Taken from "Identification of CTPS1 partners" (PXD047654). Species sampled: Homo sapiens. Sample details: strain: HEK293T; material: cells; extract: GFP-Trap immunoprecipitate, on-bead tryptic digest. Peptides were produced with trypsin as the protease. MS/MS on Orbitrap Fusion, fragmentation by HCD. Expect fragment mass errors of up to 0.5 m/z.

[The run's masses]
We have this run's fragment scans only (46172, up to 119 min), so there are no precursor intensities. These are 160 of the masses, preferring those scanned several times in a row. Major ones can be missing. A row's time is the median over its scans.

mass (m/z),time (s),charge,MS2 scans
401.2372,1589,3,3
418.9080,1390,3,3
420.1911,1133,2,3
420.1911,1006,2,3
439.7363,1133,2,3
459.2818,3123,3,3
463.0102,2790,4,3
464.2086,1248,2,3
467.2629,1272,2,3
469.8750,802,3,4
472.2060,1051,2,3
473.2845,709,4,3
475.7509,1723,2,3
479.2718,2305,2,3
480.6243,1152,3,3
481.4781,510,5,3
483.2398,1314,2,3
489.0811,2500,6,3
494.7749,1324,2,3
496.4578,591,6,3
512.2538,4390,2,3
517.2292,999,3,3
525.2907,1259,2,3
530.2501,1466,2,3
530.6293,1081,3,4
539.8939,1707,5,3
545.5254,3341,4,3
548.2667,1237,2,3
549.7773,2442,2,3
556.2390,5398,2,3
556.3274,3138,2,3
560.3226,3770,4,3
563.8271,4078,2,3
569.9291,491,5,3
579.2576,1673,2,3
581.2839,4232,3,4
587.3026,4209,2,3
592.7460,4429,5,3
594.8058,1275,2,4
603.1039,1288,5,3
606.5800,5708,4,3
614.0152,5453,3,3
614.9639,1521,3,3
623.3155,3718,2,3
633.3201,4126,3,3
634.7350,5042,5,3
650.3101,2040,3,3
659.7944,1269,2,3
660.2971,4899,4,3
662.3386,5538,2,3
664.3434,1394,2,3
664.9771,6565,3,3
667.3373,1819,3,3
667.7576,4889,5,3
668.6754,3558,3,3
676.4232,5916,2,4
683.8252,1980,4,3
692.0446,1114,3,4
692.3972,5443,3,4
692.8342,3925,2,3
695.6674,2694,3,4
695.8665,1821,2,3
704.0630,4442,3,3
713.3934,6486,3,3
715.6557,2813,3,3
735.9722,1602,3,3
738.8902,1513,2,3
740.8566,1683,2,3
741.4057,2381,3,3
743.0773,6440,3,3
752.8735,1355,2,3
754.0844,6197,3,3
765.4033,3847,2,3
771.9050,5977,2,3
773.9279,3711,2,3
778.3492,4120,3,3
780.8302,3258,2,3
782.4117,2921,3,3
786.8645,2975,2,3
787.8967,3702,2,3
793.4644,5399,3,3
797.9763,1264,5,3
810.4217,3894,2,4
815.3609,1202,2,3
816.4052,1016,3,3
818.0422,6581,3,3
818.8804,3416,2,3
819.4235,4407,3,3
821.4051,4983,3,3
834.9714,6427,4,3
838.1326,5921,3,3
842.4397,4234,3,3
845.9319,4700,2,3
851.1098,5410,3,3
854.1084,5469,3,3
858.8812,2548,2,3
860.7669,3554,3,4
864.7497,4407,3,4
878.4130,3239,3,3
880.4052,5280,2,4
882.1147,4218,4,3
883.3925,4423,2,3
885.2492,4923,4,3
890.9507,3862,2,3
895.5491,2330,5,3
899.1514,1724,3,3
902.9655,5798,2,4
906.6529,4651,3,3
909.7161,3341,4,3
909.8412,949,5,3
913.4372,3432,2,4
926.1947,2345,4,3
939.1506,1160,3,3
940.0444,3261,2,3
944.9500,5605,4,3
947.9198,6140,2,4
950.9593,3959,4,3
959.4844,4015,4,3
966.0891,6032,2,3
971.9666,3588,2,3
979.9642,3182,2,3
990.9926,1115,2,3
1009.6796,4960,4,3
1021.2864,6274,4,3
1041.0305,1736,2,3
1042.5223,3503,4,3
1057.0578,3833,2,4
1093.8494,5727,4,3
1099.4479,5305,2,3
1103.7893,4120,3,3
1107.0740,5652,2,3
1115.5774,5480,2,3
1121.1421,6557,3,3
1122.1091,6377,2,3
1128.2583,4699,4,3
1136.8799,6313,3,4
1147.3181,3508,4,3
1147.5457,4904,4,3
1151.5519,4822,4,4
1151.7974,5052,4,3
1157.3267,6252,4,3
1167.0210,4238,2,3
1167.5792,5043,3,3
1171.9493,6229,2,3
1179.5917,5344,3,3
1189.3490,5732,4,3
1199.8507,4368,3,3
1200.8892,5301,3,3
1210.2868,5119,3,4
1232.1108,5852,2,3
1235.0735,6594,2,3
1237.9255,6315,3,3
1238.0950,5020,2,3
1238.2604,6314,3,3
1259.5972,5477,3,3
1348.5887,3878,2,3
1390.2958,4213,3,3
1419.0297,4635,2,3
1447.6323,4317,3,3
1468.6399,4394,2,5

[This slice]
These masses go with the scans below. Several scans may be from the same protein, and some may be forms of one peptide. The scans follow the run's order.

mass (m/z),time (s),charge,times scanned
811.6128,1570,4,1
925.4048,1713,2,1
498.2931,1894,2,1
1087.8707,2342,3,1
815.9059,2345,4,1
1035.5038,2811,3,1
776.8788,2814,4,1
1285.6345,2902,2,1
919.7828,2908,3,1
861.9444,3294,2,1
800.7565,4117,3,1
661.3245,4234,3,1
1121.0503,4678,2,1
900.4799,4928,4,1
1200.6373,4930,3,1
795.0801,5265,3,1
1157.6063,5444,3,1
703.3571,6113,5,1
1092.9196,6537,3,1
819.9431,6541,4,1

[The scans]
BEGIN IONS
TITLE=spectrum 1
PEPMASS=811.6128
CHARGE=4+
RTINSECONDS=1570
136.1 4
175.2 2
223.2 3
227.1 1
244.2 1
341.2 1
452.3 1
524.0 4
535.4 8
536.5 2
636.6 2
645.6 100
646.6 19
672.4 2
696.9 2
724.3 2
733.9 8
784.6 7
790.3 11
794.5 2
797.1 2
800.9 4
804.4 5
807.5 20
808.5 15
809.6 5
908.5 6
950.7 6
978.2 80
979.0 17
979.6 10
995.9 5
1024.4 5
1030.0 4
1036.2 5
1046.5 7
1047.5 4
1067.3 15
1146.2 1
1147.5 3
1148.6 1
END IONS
Fragment matches:
* 136.1 = immonium Y
* 175.2 = y1
* 223.2 = a2
* 452.3 = y4
* 645.6 = y12 2+
* 672.4 = y6
* 696.9 = y19 3+
* 790.3 = b8-H2O
* 807.5 = prec-H2O 4+
* 978.2 = b18 2+
* 1046.5 = y10
* 1047.5 = y10 isotope
Leading candidate: SYSR(me2)GGGDQGYGSGRYYDSRPGGYGYGYGR - 0.25 / SYSRGGGDQGYGSGR(me2)YYDSRPGGYGYGYGR - 0.10
These differ only in where the modification sits.
Protein: RNA-binding protein 3 (RBM3, P98179), if the peptide is right

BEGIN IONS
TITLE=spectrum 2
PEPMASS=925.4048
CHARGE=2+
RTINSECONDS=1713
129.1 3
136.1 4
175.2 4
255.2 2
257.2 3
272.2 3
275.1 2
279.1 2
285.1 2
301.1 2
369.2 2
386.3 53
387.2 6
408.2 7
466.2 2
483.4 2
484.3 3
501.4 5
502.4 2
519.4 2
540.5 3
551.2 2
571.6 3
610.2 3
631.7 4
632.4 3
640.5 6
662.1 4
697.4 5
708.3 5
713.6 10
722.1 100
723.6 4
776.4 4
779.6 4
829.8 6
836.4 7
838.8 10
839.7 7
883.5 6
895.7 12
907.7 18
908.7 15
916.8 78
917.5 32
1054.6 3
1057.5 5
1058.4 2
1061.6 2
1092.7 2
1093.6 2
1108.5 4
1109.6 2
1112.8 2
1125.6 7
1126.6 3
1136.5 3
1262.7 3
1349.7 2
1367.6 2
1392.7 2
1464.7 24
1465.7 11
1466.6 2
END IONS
Fragment matches:
* 136.1 = immonium Y
* 175.2 = y1
* 255.2 = y2-NH3
* 272.2 = y2
* 275.1 = b2-H2O
* 369.2 = y4-NH3
* 386.3 = y4
* 387.2 = y4 isotope
* 408.2 = b3
* 483.4 = y5-H2O
* 484.3 = y5-NH3
* 501.4 = y5
* 502.4 = y5 isotope
* 697.4 = y7-NH3
* 708.3 = b5
* 722.1 = y12 2+
* 779.6 = y13 2+
* 836.4 = b6
* 838.8 = b14 2+
* 883.5 = y8-NH3
* 916.8 = prec-H2O 2+
* 1108.5 = a8
* 1125.6 = y10-NH3
* 1126.6 = y10-NH3 isotope
* 1136.5 = b8
* 1262.7 = y11-NH3
* 1349.7 = b10
* 1464.7 = b11
* 1465.7 = b11 isotope
Leading candidate: (ac)-SYDYHQNWGRDGGPR - 0.99
Protein: ATP-dependent DNA/RNA helicase DHX36 (DHX36, Q9H2U1)

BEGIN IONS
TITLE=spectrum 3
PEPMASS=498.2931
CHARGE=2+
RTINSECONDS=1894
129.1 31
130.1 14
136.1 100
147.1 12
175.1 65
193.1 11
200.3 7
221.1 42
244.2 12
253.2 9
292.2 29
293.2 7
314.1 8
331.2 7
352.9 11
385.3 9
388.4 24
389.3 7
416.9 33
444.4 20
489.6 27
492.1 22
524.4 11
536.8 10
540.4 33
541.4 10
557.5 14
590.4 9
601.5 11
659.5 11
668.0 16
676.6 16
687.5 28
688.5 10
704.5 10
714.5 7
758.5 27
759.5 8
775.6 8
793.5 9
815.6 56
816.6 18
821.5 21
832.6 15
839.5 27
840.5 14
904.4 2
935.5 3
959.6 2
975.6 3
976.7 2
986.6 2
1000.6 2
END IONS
Fragment matches:
* 175.1 = y1
* 193.1 = a2
* 221.1 = b2
* 292.2 = b3
* 314.1 = y2-NH3
* 331.2 = y2
* 352.9 = y5 2+
* 388.4 = y6 2+
* 416.9 = y7 2+
* 444.4 = y3
* 489.6 = prec-H2O 2+
* 524.4 = a5
* 540.4 = y4-NH3
* 541.4 = y4-NH3 isotope
* 557.5 = y4
* 687.5 = y5-NH3
* 688.5 = y5-NH3 isotope
* 704.5 = y5
* 758.5 = y6-NH3
* 759.5 = y6-NH3 isotope
* 775.6 = y6
* 793.5 = a7
* 815.6 = y7-NH3
* 816.6 = y7-NH3 isotope
* 821.5 = b7
* 832.6 = y7
Leading candidate: YGAFLLRR - 0.99
Protein: Protein RRP5 homolog (PDCD11, Q14690)

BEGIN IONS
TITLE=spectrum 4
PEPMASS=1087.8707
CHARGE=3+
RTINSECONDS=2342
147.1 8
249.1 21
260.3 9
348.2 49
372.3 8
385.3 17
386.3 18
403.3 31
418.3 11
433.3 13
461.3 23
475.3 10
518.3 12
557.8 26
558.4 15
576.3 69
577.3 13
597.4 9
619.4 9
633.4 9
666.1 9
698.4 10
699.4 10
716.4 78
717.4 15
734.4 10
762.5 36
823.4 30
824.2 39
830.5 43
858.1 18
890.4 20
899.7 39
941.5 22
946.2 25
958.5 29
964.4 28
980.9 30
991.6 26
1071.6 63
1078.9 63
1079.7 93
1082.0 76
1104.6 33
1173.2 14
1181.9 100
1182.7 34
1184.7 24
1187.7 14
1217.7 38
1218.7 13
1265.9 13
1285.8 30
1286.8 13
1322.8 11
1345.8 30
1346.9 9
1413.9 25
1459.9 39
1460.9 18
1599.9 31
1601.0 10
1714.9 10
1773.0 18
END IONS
Fragment matches:
* 147.1 = y1
* 260.3 = y2
* 372.3 = b6 2+ or b3-NH3
* 418.3 = y4
* 557.8 = b9 2+ or y11 2+
* 666.1 = b11 2+
* 716.4 = b12 2+
* 823.4 = b14 2+
* 899.7 = y9
* 1181.9 = b20 2+
* 1184.7 = b10-NH3
* 1265.9 = b22 2+
Leading candidate: RTMRPTQKDSETVDEDEEVDPALTVGTIK via the M+1 peak - 0.85
Protein: Protein RRP5 homolog (PDCD11, Q14690)

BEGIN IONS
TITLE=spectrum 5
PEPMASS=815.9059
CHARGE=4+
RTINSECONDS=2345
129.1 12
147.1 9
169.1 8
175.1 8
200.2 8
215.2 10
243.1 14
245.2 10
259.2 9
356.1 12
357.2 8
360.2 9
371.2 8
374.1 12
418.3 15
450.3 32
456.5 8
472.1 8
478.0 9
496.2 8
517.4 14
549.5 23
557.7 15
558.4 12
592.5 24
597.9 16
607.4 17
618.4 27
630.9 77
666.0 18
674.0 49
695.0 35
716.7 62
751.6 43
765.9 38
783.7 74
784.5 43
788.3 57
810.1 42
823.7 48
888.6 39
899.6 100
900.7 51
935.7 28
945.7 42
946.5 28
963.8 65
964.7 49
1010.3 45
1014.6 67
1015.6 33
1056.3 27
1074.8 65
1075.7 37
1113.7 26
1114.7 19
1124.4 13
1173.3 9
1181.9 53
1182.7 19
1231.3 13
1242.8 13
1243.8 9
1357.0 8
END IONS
Fragment matches:
* 129.1 = a1 or y1-H2O
* 147.1 = y1
* 243.1 = y2-NH3
* 259.2 = y5 2+
* 371.2 = b3-H2O
* 418.3 = y4
* 450.3 = y9 2+
* 517.4 = y5
* 557.7 = b9 2+ or y11 2+
* 592.5 = b15 3+ or b10-H2O 2+
* 618.4 = y6
* 630.9 = b16 3+
* 666.0 = b11 2+
* 674.0 = b17 3+
* 716.7 = b18 3+ or b12 2+
* 765.9 = b13 2+
* 788.3 = b20 3+
* 823.7 = b14 2+
* 899.6 = y9
* 900.7 = y9 isotope
* 945.7 = b16 2+
* 1010.3 = b17 2+
* 1014.6 = y10
* 1015.6 = y10 isotope
* 1074.8 = b18 2+
* 1113.7 = y11
* 1124.4 = b19 2+
* 1181.9 = b20 2+
* 1242.8 = y12
* 1243.8 = y12 isotope
Leading candidate: RTMRPTQKDSETVDEDEEVDPALTVGTIK - 0.99
Protein: Protein RRP5 homolog (PDCD11, Q14690)

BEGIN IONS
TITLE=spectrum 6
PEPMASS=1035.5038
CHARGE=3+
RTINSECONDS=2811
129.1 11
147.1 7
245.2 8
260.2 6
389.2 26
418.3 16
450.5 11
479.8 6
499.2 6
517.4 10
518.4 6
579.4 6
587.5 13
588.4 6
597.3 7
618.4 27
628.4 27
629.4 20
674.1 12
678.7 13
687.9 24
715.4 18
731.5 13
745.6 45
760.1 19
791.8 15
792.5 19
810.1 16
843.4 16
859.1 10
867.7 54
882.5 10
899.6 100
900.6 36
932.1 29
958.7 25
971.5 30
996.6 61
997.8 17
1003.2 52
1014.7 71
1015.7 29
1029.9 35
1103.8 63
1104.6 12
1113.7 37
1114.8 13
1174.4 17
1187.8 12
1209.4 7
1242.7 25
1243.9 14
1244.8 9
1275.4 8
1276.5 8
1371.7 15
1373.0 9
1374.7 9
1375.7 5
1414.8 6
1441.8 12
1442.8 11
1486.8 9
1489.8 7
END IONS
Relative to scan 5, this peptide measures about 156.10 Da lighter. Shared peaks include that scan's y4, y5, y6, y9, y9 2+, y10, y11 and y12. Shifted by that mass, divided by the ion's charge: that scan's b13 2+ to 687.9 (b12 2+ here), b14 2+ to 745.6 (b13 2+ here), b16 2+ to 867.7 (b15 2+ here), b17 2+ to 932.1 (b16 2+ here), b18 2+ to 996.6 (b17 2+ here).
Fragment matches:
* 129.1 = y1-H2O
* 147.1 = y1
* 260.2 = y2
* 389.2 = b3
* 418.3 = y4
* 450.5 = y9 2+
* 479.8 = b8 2+
* 517.4 = y5
* 587.5 = b5
* 588.4 = b5 isotope
* 618.4 = y6
* 687.9 = b12 2+
* 715.4 = b6
* 731.5 = y7
* 745.6 = b13 2+
* 810.1 = b14 2+
* 843.4 = b7
* 867.7 = b15 2+
* 882.5 = y9-NH3
* 899.6 = y9
* 900.6 = y9 isotope
* 932.1 = b16 2+
* 996.6 = b17 2+
* 1014.7 = y10
* 1015.7 = y10 isotope
* 1029.9 = prec-H2O 3+
* 1103.8 = b19 2+
* 1113.7 = y11
* 1114.8 = y11 isotope
* 1187.8 = b21 2+
* 1242.7 = y12
* 1243.9 = y12 isotope
* 1371.7 = y13
* 1374.7 = b12
* 1375.7 = b12 isotope
* 1486.8 = y14
* 1489.8 = b13
Leading candidate: TMRPTQKDSETVDEDEEVDPALTVGTIK - 0.99
Protein: Protein RRP5 homolog (PDCD11, Q14690)

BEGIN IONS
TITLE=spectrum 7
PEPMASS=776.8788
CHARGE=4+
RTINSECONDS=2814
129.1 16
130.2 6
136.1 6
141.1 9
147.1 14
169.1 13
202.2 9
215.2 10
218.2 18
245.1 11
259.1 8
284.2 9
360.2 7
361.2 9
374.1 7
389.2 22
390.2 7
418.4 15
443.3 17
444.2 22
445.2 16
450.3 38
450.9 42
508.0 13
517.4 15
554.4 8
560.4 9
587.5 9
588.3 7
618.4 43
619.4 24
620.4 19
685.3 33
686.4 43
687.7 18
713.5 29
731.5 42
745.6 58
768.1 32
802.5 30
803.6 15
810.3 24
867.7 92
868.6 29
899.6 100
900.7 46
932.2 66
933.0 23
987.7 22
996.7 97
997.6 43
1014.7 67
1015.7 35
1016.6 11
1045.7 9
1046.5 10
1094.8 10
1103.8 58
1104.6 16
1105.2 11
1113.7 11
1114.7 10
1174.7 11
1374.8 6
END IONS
Same neutral mass as scan 6, at another charge and at about the same time. Recurring here: scan 6's y4, y5, y6, y7, y9, y9 2+, y10 and y11.
Fragment matches:
* 129.1 = y1-H2O
* 147.1 = y1
* 215.2 = b2-H2O
* 259.1 = y5 2+
* 361.2 = y3 or a3
* 389.2 = b3
* 390.2 = b3 isotope
* 418.4 = y4
* 450.3 = y9 2+
* 508.0 = y10 2+
* 517.4 = y5
* 587.5 = b5
* 618.4 = y6
* 686.4 = y13 2+
* 713.5 = y7-H2O
* 731.5 = y7
* 745.6 = b13 2+
* 802.5 = y8
* 803.6 = y8 isotope
* 810.3 = b14 2+
* 867.7 = b15 2+
* 899.6 = y9
* 900.7 = y9 isotope
* 932.2 = b16 2+
* 987.7 = b17-H2O 2+
* 996.7 = b17 2+
* 1014.7 = y10
* 1015.7 = y10 isotope
* 1103.8 = b19 2+
* 1113.7 = y11
* 1114.7 = y11 isotope
* 1174.7 = b10
* 1374.8 = b12
Leading candidate: TMRPTQKDSETVDEDEEVDPALTVGTIK - 0.99
Protein: Protein RRP5 homolog (PDCD11, Q14690)

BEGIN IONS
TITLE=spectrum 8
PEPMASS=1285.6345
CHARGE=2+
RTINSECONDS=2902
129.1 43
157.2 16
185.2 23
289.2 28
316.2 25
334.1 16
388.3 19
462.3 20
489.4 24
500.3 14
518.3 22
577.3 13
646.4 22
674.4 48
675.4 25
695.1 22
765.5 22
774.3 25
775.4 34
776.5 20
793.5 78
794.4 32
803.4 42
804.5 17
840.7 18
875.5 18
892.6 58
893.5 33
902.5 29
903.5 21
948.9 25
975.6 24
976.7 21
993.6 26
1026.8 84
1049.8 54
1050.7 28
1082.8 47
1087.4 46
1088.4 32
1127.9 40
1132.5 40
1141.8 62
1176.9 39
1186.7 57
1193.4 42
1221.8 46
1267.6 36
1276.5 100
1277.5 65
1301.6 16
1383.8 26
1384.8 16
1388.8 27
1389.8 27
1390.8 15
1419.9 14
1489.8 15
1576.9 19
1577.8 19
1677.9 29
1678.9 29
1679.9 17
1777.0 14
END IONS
Fragment matches:
* 129.1 = y1-H2O
* 157.2 = a2
* 185.2 = b2
* 289.2 = y3
* 316.2 = b3
* 388.3 = y4
* 489.4 = y5
* 500.3 = b5-H2O
* 518.3 = b5
* 646.4 = b6
* 674.4 = y7
* 675.4 = y7 isotope
* 695.1 = y13 2+
* 765.5 = a7
* 775.4 = b7-H2O
* 793.5 = b7
* 794.4 = b7 isotope
* 803.4 = y8
* 804.5 = y8 isotope
* 875.5 = b8-NH3
* 892.6 = b8
* 893.5 = b8 isotope
* 902.5 = y9
* 903.5 = y9 isotope
* 975.6 = b9-H2O
* 993.6 = b9
* 1026.8 = y19 2+
* 1049.8 = y10
* 1050.7 = y10 isotope
* 1127.9 = y21 2+
* 1176.9 = b22 2+
* 1186.7 = y11
* 1193.4 = y22 2+
* 1276.5 = prec-H2O 2+
* 1301.6 = y12
* 1383.8 = b13
* 1384.8 = b13 isotope
* 1388.8 = y13
* 1389.8 = y13 isotope
* 1489.8 = y14
* 1576.9 = y15
* 1577.8 = y15 isotope
* 1677.9 = y16
* 1678.9 = y16 isotope
* 1777.0 = y17
Leading candidate: AIMSDKFVTSTSDHFVEGQTVAAK via the M+1 peak - 0.99
Protein: Protein RRP5 homolog (PDCD11, Q14690)

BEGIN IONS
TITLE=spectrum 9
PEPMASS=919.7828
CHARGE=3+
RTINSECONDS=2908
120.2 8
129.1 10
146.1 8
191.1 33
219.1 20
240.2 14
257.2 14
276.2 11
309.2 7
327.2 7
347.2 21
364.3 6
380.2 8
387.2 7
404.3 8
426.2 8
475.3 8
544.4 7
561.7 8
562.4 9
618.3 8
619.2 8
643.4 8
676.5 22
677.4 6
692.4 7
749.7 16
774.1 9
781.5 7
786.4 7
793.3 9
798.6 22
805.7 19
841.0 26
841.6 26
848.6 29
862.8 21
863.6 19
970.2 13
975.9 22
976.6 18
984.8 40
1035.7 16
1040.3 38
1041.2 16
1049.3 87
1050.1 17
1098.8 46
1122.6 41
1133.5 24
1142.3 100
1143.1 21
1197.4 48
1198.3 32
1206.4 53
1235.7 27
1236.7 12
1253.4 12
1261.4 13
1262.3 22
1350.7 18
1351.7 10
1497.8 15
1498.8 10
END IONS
Fragment matches:
* 120.2 = immonium F
* 129.1 = y1-H2O
* 191.1 = a2
* 219.1 = b2
* 347.2 = b3
* 475.3 = b4
* 544.4 = b5-H2O
* 561.7 = y10 2+
* 562.4 = b5
* 618.3 = y11 2+
* 643.4 = b6-H2O
* 676.5 = y6
* 677.4 = y6 isotope
* 749.7 = y13 2+
* 984.8 = y17 2+
* 1035.7 = y9
* 1049.3 = y18 2+
* 1098.8 = y19 2+
* 1122.6 = y10
* 1142.3 = y20 2+
* 1206.4 = y21 2+
* 1235.7 = y11
* 1236.7 = y11 isotope
* 1350.7 = y12
* 1351.7 = y12 isotope
* 1497.8 = y13
* 1498.8 = y13 isotope
Leading candidate: AFQQSVEQDNLFDISTEEGSTKRK - 0.99
Protein: Protein RRP5 homolog (PDCD11, Q14690)

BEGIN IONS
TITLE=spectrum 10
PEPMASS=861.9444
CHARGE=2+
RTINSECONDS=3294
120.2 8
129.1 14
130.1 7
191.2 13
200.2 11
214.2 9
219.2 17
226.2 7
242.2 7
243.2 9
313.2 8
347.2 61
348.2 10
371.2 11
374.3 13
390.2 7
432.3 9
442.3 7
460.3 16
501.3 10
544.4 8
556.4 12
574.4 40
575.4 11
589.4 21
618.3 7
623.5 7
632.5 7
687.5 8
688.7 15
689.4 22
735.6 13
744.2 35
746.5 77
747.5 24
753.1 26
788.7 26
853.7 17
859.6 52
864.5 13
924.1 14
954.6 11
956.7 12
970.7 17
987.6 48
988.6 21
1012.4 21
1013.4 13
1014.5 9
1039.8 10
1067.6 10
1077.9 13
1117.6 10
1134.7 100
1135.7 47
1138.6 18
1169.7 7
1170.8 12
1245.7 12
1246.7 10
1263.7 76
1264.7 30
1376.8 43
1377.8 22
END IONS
Fragment matches:
* 129.1 = y1-H2O
* 191.2 = a2
* 200.2 = y2-H2O
* 219.2 = b2
* 347.2 = b3
* 374.3 = y3
* 432.3 = a4
* 442.3 = b4-H2O
* 460.3 = b4
* 556.4 = y5-H2O
* 574.4 = y5
* 575.4 = y5 isotope
* 589.4 = b5
* 623.5 = y11-H2O 2+
* 632.5 = y11 2+
* 689.4 = y6
* 746.5 = y7
* 747.5 = y7 isotope
* 753.1 = y13 2+
* 788.7 = y14 2+
* 859.6 = y8
* 864.5 = b7
* 970.7 = y9-NH3
* 987.6 = y9
* 988.6 = y9 isotope
* 1117.6 = y10-NH3
* 1134.7 = y10
* 1135.7 = y10 isotope
* 1245.7 = y11-H2O
* 1263.7 = y11
* 1264.7 = y11 isotope
* 1376.8 = y12
* 1377.8 = y12 isotope
Leading candidate: FAQLEFQLGDAERAK - 0.99
Protein: Protein RRP5 homolog (PDCD11, Q14690)

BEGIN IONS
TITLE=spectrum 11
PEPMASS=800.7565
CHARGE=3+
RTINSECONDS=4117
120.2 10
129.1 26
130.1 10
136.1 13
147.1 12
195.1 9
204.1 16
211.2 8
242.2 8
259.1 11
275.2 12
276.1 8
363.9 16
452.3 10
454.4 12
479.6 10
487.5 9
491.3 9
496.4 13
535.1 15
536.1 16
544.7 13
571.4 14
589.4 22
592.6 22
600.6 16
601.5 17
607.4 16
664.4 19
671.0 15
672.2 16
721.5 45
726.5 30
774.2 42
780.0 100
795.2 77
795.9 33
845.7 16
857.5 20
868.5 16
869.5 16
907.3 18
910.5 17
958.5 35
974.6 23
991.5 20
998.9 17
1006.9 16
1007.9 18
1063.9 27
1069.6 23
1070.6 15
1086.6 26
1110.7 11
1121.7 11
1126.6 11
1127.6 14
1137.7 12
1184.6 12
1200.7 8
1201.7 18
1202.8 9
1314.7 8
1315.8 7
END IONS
Fragment matches:
* 120.2 = immonium F
* 129.1 = y1-H2O
* 147.1 = y1
* 204.1 = y2
* 259.1 = b2-NH3
* 275.2 = y3
* 276.1 = b2
* 363.9 = y7 2+
* 496.4 = b8 2+
* 589.4 = y6
* 592.6 = b10-H2O 2+
* 600.6 = y11 2+
* 601.5 = b10 2+
* 721.5 = b12 2+
* 726.5 = y7
* 795.2 = prec-H2O 3+
* 857.5 = y8
* 958.5 = y9
* 974.6 = b8-NH3
* 991.5 = b8
* 1006.9 = y18 2+ or b17 2+
* 1063.9 = b18 2+
* 1069.6 = y10-NH3
* 1086.6 = y10
* 1127.6 = b20 2+ or y20-H2O 2+
* 1201.7 = b10
* 1202.8 = b10 isotope
* 1314.7 = b11
* 1315.8 = b11 isotope
Leading candidate: QM(ox)LGERLFPLIQTMHSNLAGK - 0.99
Protein: Polyadenylate-binding protein 4 (PABPC4, Q13310)

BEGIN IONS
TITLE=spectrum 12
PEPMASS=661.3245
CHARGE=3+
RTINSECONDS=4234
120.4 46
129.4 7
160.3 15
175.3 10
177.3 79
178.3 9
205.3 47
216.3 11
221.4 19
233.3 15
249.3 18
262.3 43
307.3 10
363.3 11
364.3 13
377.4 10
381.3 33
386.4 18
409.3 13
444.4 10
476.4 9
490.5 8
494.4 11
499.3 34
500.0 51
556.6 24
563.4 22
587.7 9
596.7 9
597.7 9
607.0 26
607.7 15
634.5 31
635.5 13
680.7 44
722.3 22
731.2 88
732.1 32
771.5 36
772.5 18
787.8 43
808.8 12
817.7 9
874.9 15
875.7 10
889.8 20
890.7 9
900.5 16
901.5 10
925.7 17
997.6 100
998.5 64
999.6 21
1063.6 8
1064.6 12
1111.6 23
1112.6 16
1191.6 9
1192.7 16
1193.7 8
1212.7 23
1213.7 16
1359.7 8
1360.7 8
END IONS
Fragment matches:
* 120.4 = immonium F
* 175.3 = y1
* 177.3 = a2
* 205.3 = b2
* 262.3 = b3
* 377.4 = y3
* 386.4 = y7 2+
* 409.3 = b4
* 476.4 = y4
* 490.5 = y9-H2O 2+
* 494.4 = a5
* 499.3 = y9 2+
* 556.6 = y10 2+
* 563.4 = y5
* 634.5 = y6
* 635.5 = y6 isotope
* 680.7 = y12 2+
* 731.2 = y13 2+
* 771.5 = y7
* 772.5 = y7 isotope
* 787.8 = y14 2+
* 889.8 = y16 2+
* 900.5 = y8
* 901.5 = y8 isotope
* 997.6 = y9
* 998.5 = y9 isotope
* 1064.6 = b10-H2O
* 1111.6 = y10
* 1112.6 = y10 isotope
* 1212.7 = y11
* 1213.7 = y11 isotope
* 1359.7 = y12
* 1360.7 = y12 isotope
Leading candidate: GFGFITFTNPEHASVAMR - 0.99
Protein: RNA-binding protein 3 (RBM3, P98179)

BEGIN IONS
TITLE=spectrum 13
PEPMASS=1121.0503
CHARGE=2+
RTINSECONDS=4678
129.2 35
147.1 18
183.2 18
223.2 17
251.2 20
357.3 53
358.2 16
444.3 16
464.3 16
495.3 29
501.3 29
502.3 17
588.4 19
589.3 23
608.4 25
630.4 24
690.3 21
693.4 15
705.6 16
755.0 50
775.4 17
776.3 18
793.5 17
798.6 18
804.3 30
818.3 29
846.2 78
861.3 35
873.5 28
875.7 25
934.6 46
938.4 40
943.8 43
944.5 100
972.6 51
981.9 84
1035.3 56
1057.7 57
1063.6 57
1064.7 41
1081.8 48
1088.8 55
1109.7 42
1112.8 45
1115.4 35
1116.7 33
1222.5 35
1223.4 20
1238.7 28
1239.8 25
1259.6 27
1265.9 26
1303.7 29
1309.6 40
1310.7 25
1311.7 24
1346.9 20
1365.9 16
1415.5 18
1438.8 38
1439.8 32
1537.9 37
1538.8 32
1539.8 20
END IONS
Fragment matches: none
Leading candidate: not identified

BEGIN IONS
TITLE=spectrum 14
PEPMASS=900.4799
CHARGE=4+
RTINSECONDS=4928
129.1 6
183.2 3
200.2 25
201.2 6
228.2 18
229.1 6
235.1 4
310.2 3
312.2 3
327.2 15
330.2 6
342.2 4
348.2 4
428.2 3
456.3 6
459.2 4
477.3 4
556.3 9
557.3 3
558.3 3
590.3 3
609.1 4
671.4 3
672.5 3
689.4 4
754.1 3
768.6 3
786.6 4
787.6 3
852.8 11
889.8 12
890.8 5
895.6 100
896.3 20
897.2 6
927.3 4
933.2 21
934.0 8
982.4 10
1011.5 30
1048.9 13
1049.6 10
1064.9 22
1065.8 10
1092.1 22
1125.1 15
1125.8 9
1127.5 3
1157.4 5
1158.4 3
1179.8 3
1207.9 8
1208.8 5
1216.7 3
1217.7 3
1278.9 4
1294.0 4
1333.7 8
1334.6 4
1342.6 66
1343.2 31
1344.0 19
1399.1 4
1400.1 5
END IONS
Fragment matches:
* 129.1 = y1-H2O
* 200.2 = a2
* 228.2 = b2
* 310.2 = b3-NH3
* 327.2 = b3
* 456.3 = b4
* 671.4 = y5-H2O
* 689.4 = y5
* 852.8 = y15 2+
* 895.6 = y25 3+
* 933.2 = y26 3+
* 1048.9 = y29 3+
* 1064.9 = y19 2+
* 1125.1 = y31 3+
* 1127.5 = b22 2+
* 1157.4 = y21 2+
* 1207.9 = y22 2+
* 1216.7 = y10
* 1217.7 = y10 isotope
* 1294.0 = y24 2+
* 1342.6 = y25 2+
* 1344.0 = b13
* 1399.1 = y26 2+
Leading candidate: NLVELSFLPGDTGKPDVLSASLEGQLTKQEERK - 0.90
Protein: Protein RRP5 homolog (PDCD11, Q14690)

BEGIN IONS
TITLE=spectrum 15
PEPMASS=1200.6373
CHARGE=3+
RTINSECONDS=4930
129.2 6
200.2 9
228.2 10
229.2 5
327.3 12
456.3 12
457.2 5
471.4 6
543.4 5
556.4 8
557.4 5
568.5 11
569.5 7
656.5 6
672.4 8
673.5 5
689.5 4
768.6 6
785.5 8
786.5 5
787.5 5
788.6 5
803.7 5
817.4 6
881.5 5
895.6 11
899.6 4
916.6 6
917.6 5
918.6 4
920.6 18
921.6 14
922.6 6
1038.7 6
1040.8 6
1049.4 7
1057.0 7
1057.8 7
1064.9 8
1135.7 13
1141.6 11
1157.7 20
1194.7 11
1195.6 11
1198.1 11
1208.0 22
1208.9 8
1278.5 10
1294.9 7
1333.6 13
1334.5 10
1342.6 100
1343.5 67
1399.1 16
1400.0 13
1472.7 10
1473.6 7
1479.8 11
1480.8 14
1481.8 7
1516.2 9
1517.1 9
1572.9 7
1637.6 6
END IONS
Compared with scan 14, the neutral mass is about 1.00 Da heavier. The peaks in common include scan 14's b3, b4, y5, y19 2+, y22 2+, y25 2+, y25 3+ and y26 2+.
Fragment matches:
* 129.2 = y1-H2O
* 200.2 = a2
* 228.2 = b2
* 327.3 = b3
* 456.3 = b4
* 457.2 = b4 isotope
* 543.4 = y4-H2O
* 656.5 = b6
* 689.5 = y5
* 803.7 = b7
* 817.4 = y6
* 895.6 = y25 3+
* 899.6 = b8-NH3
* 916.6 = b8
* 1064.9 = y19 2+
* 1157.7 = y21 2+ or a11
* 1194.7 = prec-H2O 3+
* 1208.0 = y22 2+
* 1342.6 = y25 2+
* 1399.1 = y26 2+
* 1472.7 = y27 2+
* 1516.2 = y28 2+
* 1572.9 = y29 2+
* 1637.6 = y30 2+
Leading candidate: NLVELSFLPGDTGKPDVLSASLEGQ(deam)LTKQEERK - 0.85 / NLVELSFLPGDTGKPDVLSASLEGQLTKQEERK via the M+1 peak - 0.05
The extra dalton could be deamidation or an isotope peak.
Protein: Protein RRP5 homolog (PDCD11, Q14690)

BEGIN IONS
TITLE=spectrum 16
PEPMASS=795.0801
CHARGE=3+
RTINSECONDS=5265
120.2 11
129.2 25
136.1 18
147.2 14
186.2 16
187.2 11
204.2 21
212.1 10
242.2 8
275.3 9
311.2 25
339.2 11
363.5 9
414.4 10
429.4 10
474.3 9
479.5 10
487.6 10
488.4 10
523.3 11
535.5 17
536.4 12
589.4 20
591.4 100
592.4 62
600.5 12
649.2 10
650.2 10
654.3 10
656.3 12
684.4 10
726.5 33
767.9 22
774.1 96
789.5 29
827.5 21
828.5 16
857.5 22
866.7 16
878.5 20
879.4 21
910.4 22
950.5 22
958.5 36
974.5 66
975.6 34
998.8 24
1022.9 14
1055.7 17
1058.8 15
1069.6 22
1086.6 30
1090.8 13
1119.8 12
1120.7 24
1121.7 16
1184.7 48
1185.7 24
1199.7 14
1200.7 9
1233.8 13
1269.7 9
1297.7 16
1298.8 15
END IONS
Against scan 11, this peptide measures about 17.03 Da lighter. The peaks in common include that scan's y2, y3, y6, y7, y8, y9, y10 and y11 2+. Moved by the same mass: that scan's b8 to 974.5, b10 to 1184.7, b11 to 1297.7.
Fragment matches:
* 120.2 = immonium F
* 129.2 = y1-H2O
* 147.2 = y1
* 186.2 = y2-H2O
* 204.2 = y2
* 242.2 = b2-NH3
* 275.3 = y3
* 414.4 = b7 2+
* 429.4 = y8 2+ or b4
* 589.4 = y6
* 591.4 = y11-H2O 2+
* 600.5 = y11 2+
* 726.5 = y7
* 789.5 = prec-H2O 3+
* 827.5 = b7
* 857.5 = y8
* 958.5 = y9
* 974.5 = b8
* 975.6 = b8 isotope
* 998.8 = b17 2+
* 1069.6 = y10-NH3
* 1086.6 = y10
* 1090.8 = b19 2+
* 1184.7 = b10
* 1185.7 = b10 isotope
* 1199.7 = y11
* 1200.7 = y11 isotope
* 1297.7 = b11
* 1298.8 = b11 isotope
Leading candidate: (pyro)-QM(ox)LGERLFPLIQTMHSNLAGK - 0.99
Protein: Polyadenylate-binding protein 4 (PABPC4, Q13310)

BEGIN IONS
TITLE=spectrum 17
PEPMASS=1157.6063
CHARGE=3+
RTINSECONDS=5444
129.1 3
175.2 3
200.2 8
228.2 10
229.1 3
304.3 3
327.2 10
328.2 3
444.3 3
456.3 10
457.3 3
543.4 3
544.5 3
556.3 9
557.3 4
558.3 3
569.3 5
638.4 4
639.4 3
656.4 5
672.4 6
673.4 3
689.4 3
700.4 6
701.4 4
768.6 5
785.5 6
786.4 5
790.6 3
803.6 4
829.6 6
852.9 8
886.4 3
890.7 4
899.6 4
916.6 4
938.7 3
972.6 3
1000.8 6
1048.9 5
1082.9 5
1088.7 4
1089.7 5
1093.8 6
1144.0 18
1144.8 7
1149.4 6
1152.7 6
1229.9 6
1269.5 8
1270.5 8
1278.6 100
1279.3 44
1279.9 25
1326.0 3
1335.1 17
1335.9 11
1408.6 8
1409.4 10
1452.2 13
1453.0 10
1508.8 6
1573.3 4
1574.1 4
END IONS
Relative to scan 14, this peptide measures about 128.09 Da lighter. Shared peaks include scan 14's b2, b3 and b4. Shifted by that mass, divided by the ion's charge: that scan's y10 to 1088.7 (y9 here), y19 2+ to 1000.8 (y18 2+ here), y22 2+ to 1144.0 (y21 2+ here), y24 2+ to 1229.9 (y23 2+ here), y25 2+ to 1278.6 (y24 2+ here).
Fragment matches:
* 175.2 = y1
* 200.2 = a2
* 228.2 = b2
* 304.3 = y2
* 327.2 = b3
* 456.3 = b4
* 457.3 = b4 isotope
* 543.4 = y4-H2O
* 569.3 = b5
* 638.4 = b6-H2O
* 656.4 = b6
* 689.4 = y5
* 790.6 = y6
* 803.6 = b7
* 899.6 = b8-NH3
* 916.6 = b8
* 1000.8 = y18 2+
* 1088.7 = y9
* 1144.0 = y21 2+
* 1229.9 = y23 2+
* 1278.6 = y24 2+
* 1335.1 = y25 2+
* 1452.2 = y27 2+
Leading candidate: NLVELSFLPGDTGKPDVLSASLEGQLTKQEER - 0.90
Protein: Protein RRP5 homolog (PDCD11, Q14690)

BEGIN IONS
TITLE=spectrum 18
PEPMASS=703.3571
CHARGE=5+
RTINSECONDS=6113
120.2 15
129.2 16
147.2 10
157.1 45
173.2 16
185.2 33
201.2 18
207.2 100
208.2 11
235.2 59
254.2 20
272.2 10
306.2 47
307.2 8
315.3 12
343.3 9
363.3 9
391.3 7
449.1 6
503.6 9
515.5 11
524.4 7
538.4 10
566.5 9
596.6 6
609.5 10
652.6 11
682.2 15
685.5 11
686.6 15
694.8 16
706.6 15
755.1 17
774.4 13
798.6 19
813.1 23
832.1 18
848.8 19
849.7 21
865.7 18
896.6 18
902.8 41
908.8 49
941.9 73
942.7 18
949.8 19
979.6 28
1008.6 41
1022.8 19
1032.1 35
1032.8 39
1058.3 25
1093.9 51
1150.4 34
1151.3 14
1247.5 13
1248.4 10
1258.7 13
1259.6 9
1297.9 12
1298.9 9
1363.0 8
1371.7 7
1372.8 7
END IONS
Fragment matches:
* 120.2 = immonium F
* 129.2 = y1-H2O
* 147.2 = y1
* 207.2 = a2
* 235.2 = b2
* 306.2 = b3
* 363.3 = y3
* 515.5 = y8 2+
* 682.2 = y17 3+
* 686.6 = y11 2+
* 755.1 = y12 2+
* 798.6 = y13 2+
* 813.1 = y21 3+
* 832.1 = y22 3+
* 848.8 = y14 2+
* 865.7 = y23 3+
* 908.8 = b18 2+ or y24 3+
* 941.9 = y25 3+
* 1008.6 = y27 3+
* 1022.8 = y17 2+
* 1032.1 = y28 3+
* 1058.3 = y18 2+
* 1093.9 = y19 2+
* 1150.4 = y20 2+
* 1247.5 = y22 2+
* 1258.7 = y10
* 1259.6 = y10 isotope
* 1297.9 = y23 2+
* 1371.7 = y11
* 1372.8 = y11 isotope
Leading candidate: SFAIASLVETGHLAAFSLTSHLNDTFRFDSEK via the M+1 peak - 0.90 / SFAIASLVETGHLAAFSLTSHLN(deam)DTFRFDSEK - 0.05
The extra dalton could be deamidation or an isotope peak.
Protein: Protein RRP5 homolog (PDCD11, Q14690)

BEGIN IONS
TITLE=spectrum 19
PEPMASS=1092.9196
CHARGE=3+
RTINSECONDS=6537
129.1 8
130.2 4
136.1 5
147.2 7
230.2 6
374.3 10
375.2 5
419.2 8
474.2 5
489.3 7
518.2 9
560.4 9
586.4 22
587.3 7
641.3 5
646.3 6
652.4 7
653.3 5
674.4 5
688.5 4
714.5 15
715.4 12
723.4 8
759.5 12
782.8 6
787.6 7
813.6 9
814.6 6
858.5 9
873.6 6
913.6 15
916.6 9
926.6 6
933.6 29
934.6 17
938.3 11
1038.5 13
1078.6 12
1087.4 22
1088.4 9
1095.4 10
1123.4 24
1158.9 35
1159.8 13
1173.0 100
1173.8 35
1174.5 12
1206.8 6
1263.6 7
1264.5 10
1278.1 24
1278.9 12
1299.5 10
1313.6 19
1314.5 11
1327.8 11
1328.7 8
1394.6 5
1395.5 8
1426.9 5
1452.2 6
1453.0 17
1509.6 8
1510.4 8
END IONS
Fragment matches:
* 129.1 = y1-H2O
* 136.1 = immonium Y
* 147.2 = y1
* 374.3 = y3
* 489.3 = y4
* 652.4 = y5
* 723.4 = y6
* 873.6 = b15 2+
* 913.6 = b8
* 933.6 = y8
* 934.6 = y8 isotope
* 938.3 = b16 2+
* 1038.5 = b18 2+ or b28-H2O 3+
* 1123.4 = b20 2+
* 1173.0 = b21 2+
* 1278.1 = b23 2+
* 1313.6 = b24 2+
* 1394.6 = b25 2+
* 1452.2 = b26 2+
* 1509.6 = b27 2+
Leading candidate: TGIREQLDAELLRYSESLLGVPIAYDNIK - 0.90
Protein: DNA-directed RNA polymerase I subunit RPA43 (POLR1F, Q3B726)

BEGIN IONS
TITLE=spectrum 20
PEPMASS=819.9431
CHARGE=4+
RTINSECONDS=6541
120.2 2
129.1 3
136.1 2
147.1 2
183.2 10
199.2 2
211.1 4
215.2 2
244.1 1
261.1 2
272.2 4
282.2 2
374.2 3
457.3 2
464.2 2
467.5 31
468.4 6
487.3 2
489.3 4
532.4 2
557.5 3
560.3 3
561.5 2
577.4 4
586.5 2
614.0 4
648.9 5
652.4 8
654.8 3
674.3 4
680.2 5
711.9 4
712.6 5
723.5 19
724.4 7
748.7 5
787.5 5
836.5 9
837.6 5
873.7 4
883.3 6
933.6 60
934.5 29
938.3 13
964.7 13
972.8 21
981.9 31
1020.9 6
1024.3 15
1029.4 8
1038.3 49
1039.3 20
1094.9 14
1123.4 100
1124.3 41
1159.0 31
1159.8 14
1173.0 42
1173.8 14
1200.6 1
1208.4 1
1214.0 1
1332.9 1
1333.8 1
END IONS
The same neutral mass as scan 19, in a different charge state and at about the same time. Recurring here: that scan's b20 2+, b21 2+, y1, y3, y4, y5, y6 and y8.
Fragment matches:
* 129.1 = y1-H2O
* 136.1 = immonium Y
* 147.1 = y1
* 272.2 = b3
* 374.2 = y3
* 467.5 = y8 2+
* 489.3 = y4
* 614.0 = b11 2+
* 652.4 = y5
* 723.5 = y6
* 724.4 = y6 isotope
* 748.7 = b13 2+
* 836.5 = y7
* 837.6 = y7 isotope
* 873.7 = b15 2+
* 933.6 = y8
* 934.5 = y8 isotope
* 938.3 = b16 2+
* 972.8 = b17-H2O 2+
* 981.9 = b17 2+
* 1038.3 = b18 2+
* 1094.9 = b19 2+
* 1123.4 = b20 2+
* 1173.0 = b21 2+
Leading candidate: TGIREQLDAELLRYSESLLGVPIAYDNIK - 0.98
Protein: DNA-directed RNA polymerase I subunit RPA43 (POLR1F, Q3B726)

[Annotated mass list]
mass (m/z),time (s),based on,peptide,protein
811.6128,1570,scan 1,SYSR(me2)GGGDQGYGSGRYYDSRPGGYGYGYGR (only a guess),"RBM3, if the peptide is right"
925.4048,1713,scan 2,(ac)-SYDYHQNWGRDGGPR,DHX36
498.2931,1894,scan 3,YGAFLLRR,PDCD11
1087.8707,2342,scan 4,RTMRPTQKDSETVDEDEEVDPALTVGTIK via the M+1 peak,PDCD11
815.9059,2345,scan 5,RTMRPTQKDSETVDEDEEVDPALTVGTIK,PDCD11
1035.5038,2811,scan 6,TMRPTQKDSETVDEDEEVDPALTVGTIK,PDCD11
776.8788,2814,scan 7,TMRPTQKDSETVDEDEEVDPALTVGTIK,PDCD11
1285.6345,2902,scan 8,AIMSDKFVTSTSDHFVEGQTVAAK via the M+1 peak,PDCD11
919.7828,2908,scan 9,AFQQSVEQDNLFDISTEEGSTKRK,PDCD11
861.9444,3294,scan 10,FAQLEFQLGDAERAK,PDCD11
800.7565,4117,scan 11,QM(ox)LGERLFPLIQTMHSNLAGK,PABPC4
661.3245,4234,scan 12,GFGFITFTNPEHASVAMR,RBM3
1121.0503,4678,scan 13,unknown,-
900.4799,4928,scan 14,NLVELSFLPGDTGKPDVLSASLEGQLTKQEERK,PDCD11
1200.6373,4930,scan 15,NLVELSFLPGDTGKPDVLSASLEGQ(deam)LTKQEERK,PDCD11
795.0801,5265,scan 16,(pyro)-QM(ox)LGERLFPLIQTMHSNLAGK,PABPC4
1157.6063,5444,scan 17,NLVELSFLPGDTGKPDVLSASLEGQLTKQEER,PDCD11
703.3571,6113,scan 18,SFAIASLVETGHLAAFSLTSHLNDTFRFDSEK via the M+1 peak,PDCD11
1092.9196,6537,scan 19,TGIREQLDAELLRYSESLLGVPIAYDNIK,POLR1F
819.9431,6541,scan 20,TGIREQLDAELLRYSESLLGVPIAYDNIK,POLR1F

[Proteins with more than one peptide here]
- Scans 3, 4, 5, 6, 7, 8, 9, 10, 14, 15, 17 and 18: 9 peptides of Protein RRP5 homolog (PDCD11, Q14690). These scans cover residues 22-45, 759-782, 938-969, 1001-1029, 1389-1421, 1731-1738 and 1767-1781 of its 1871 residues.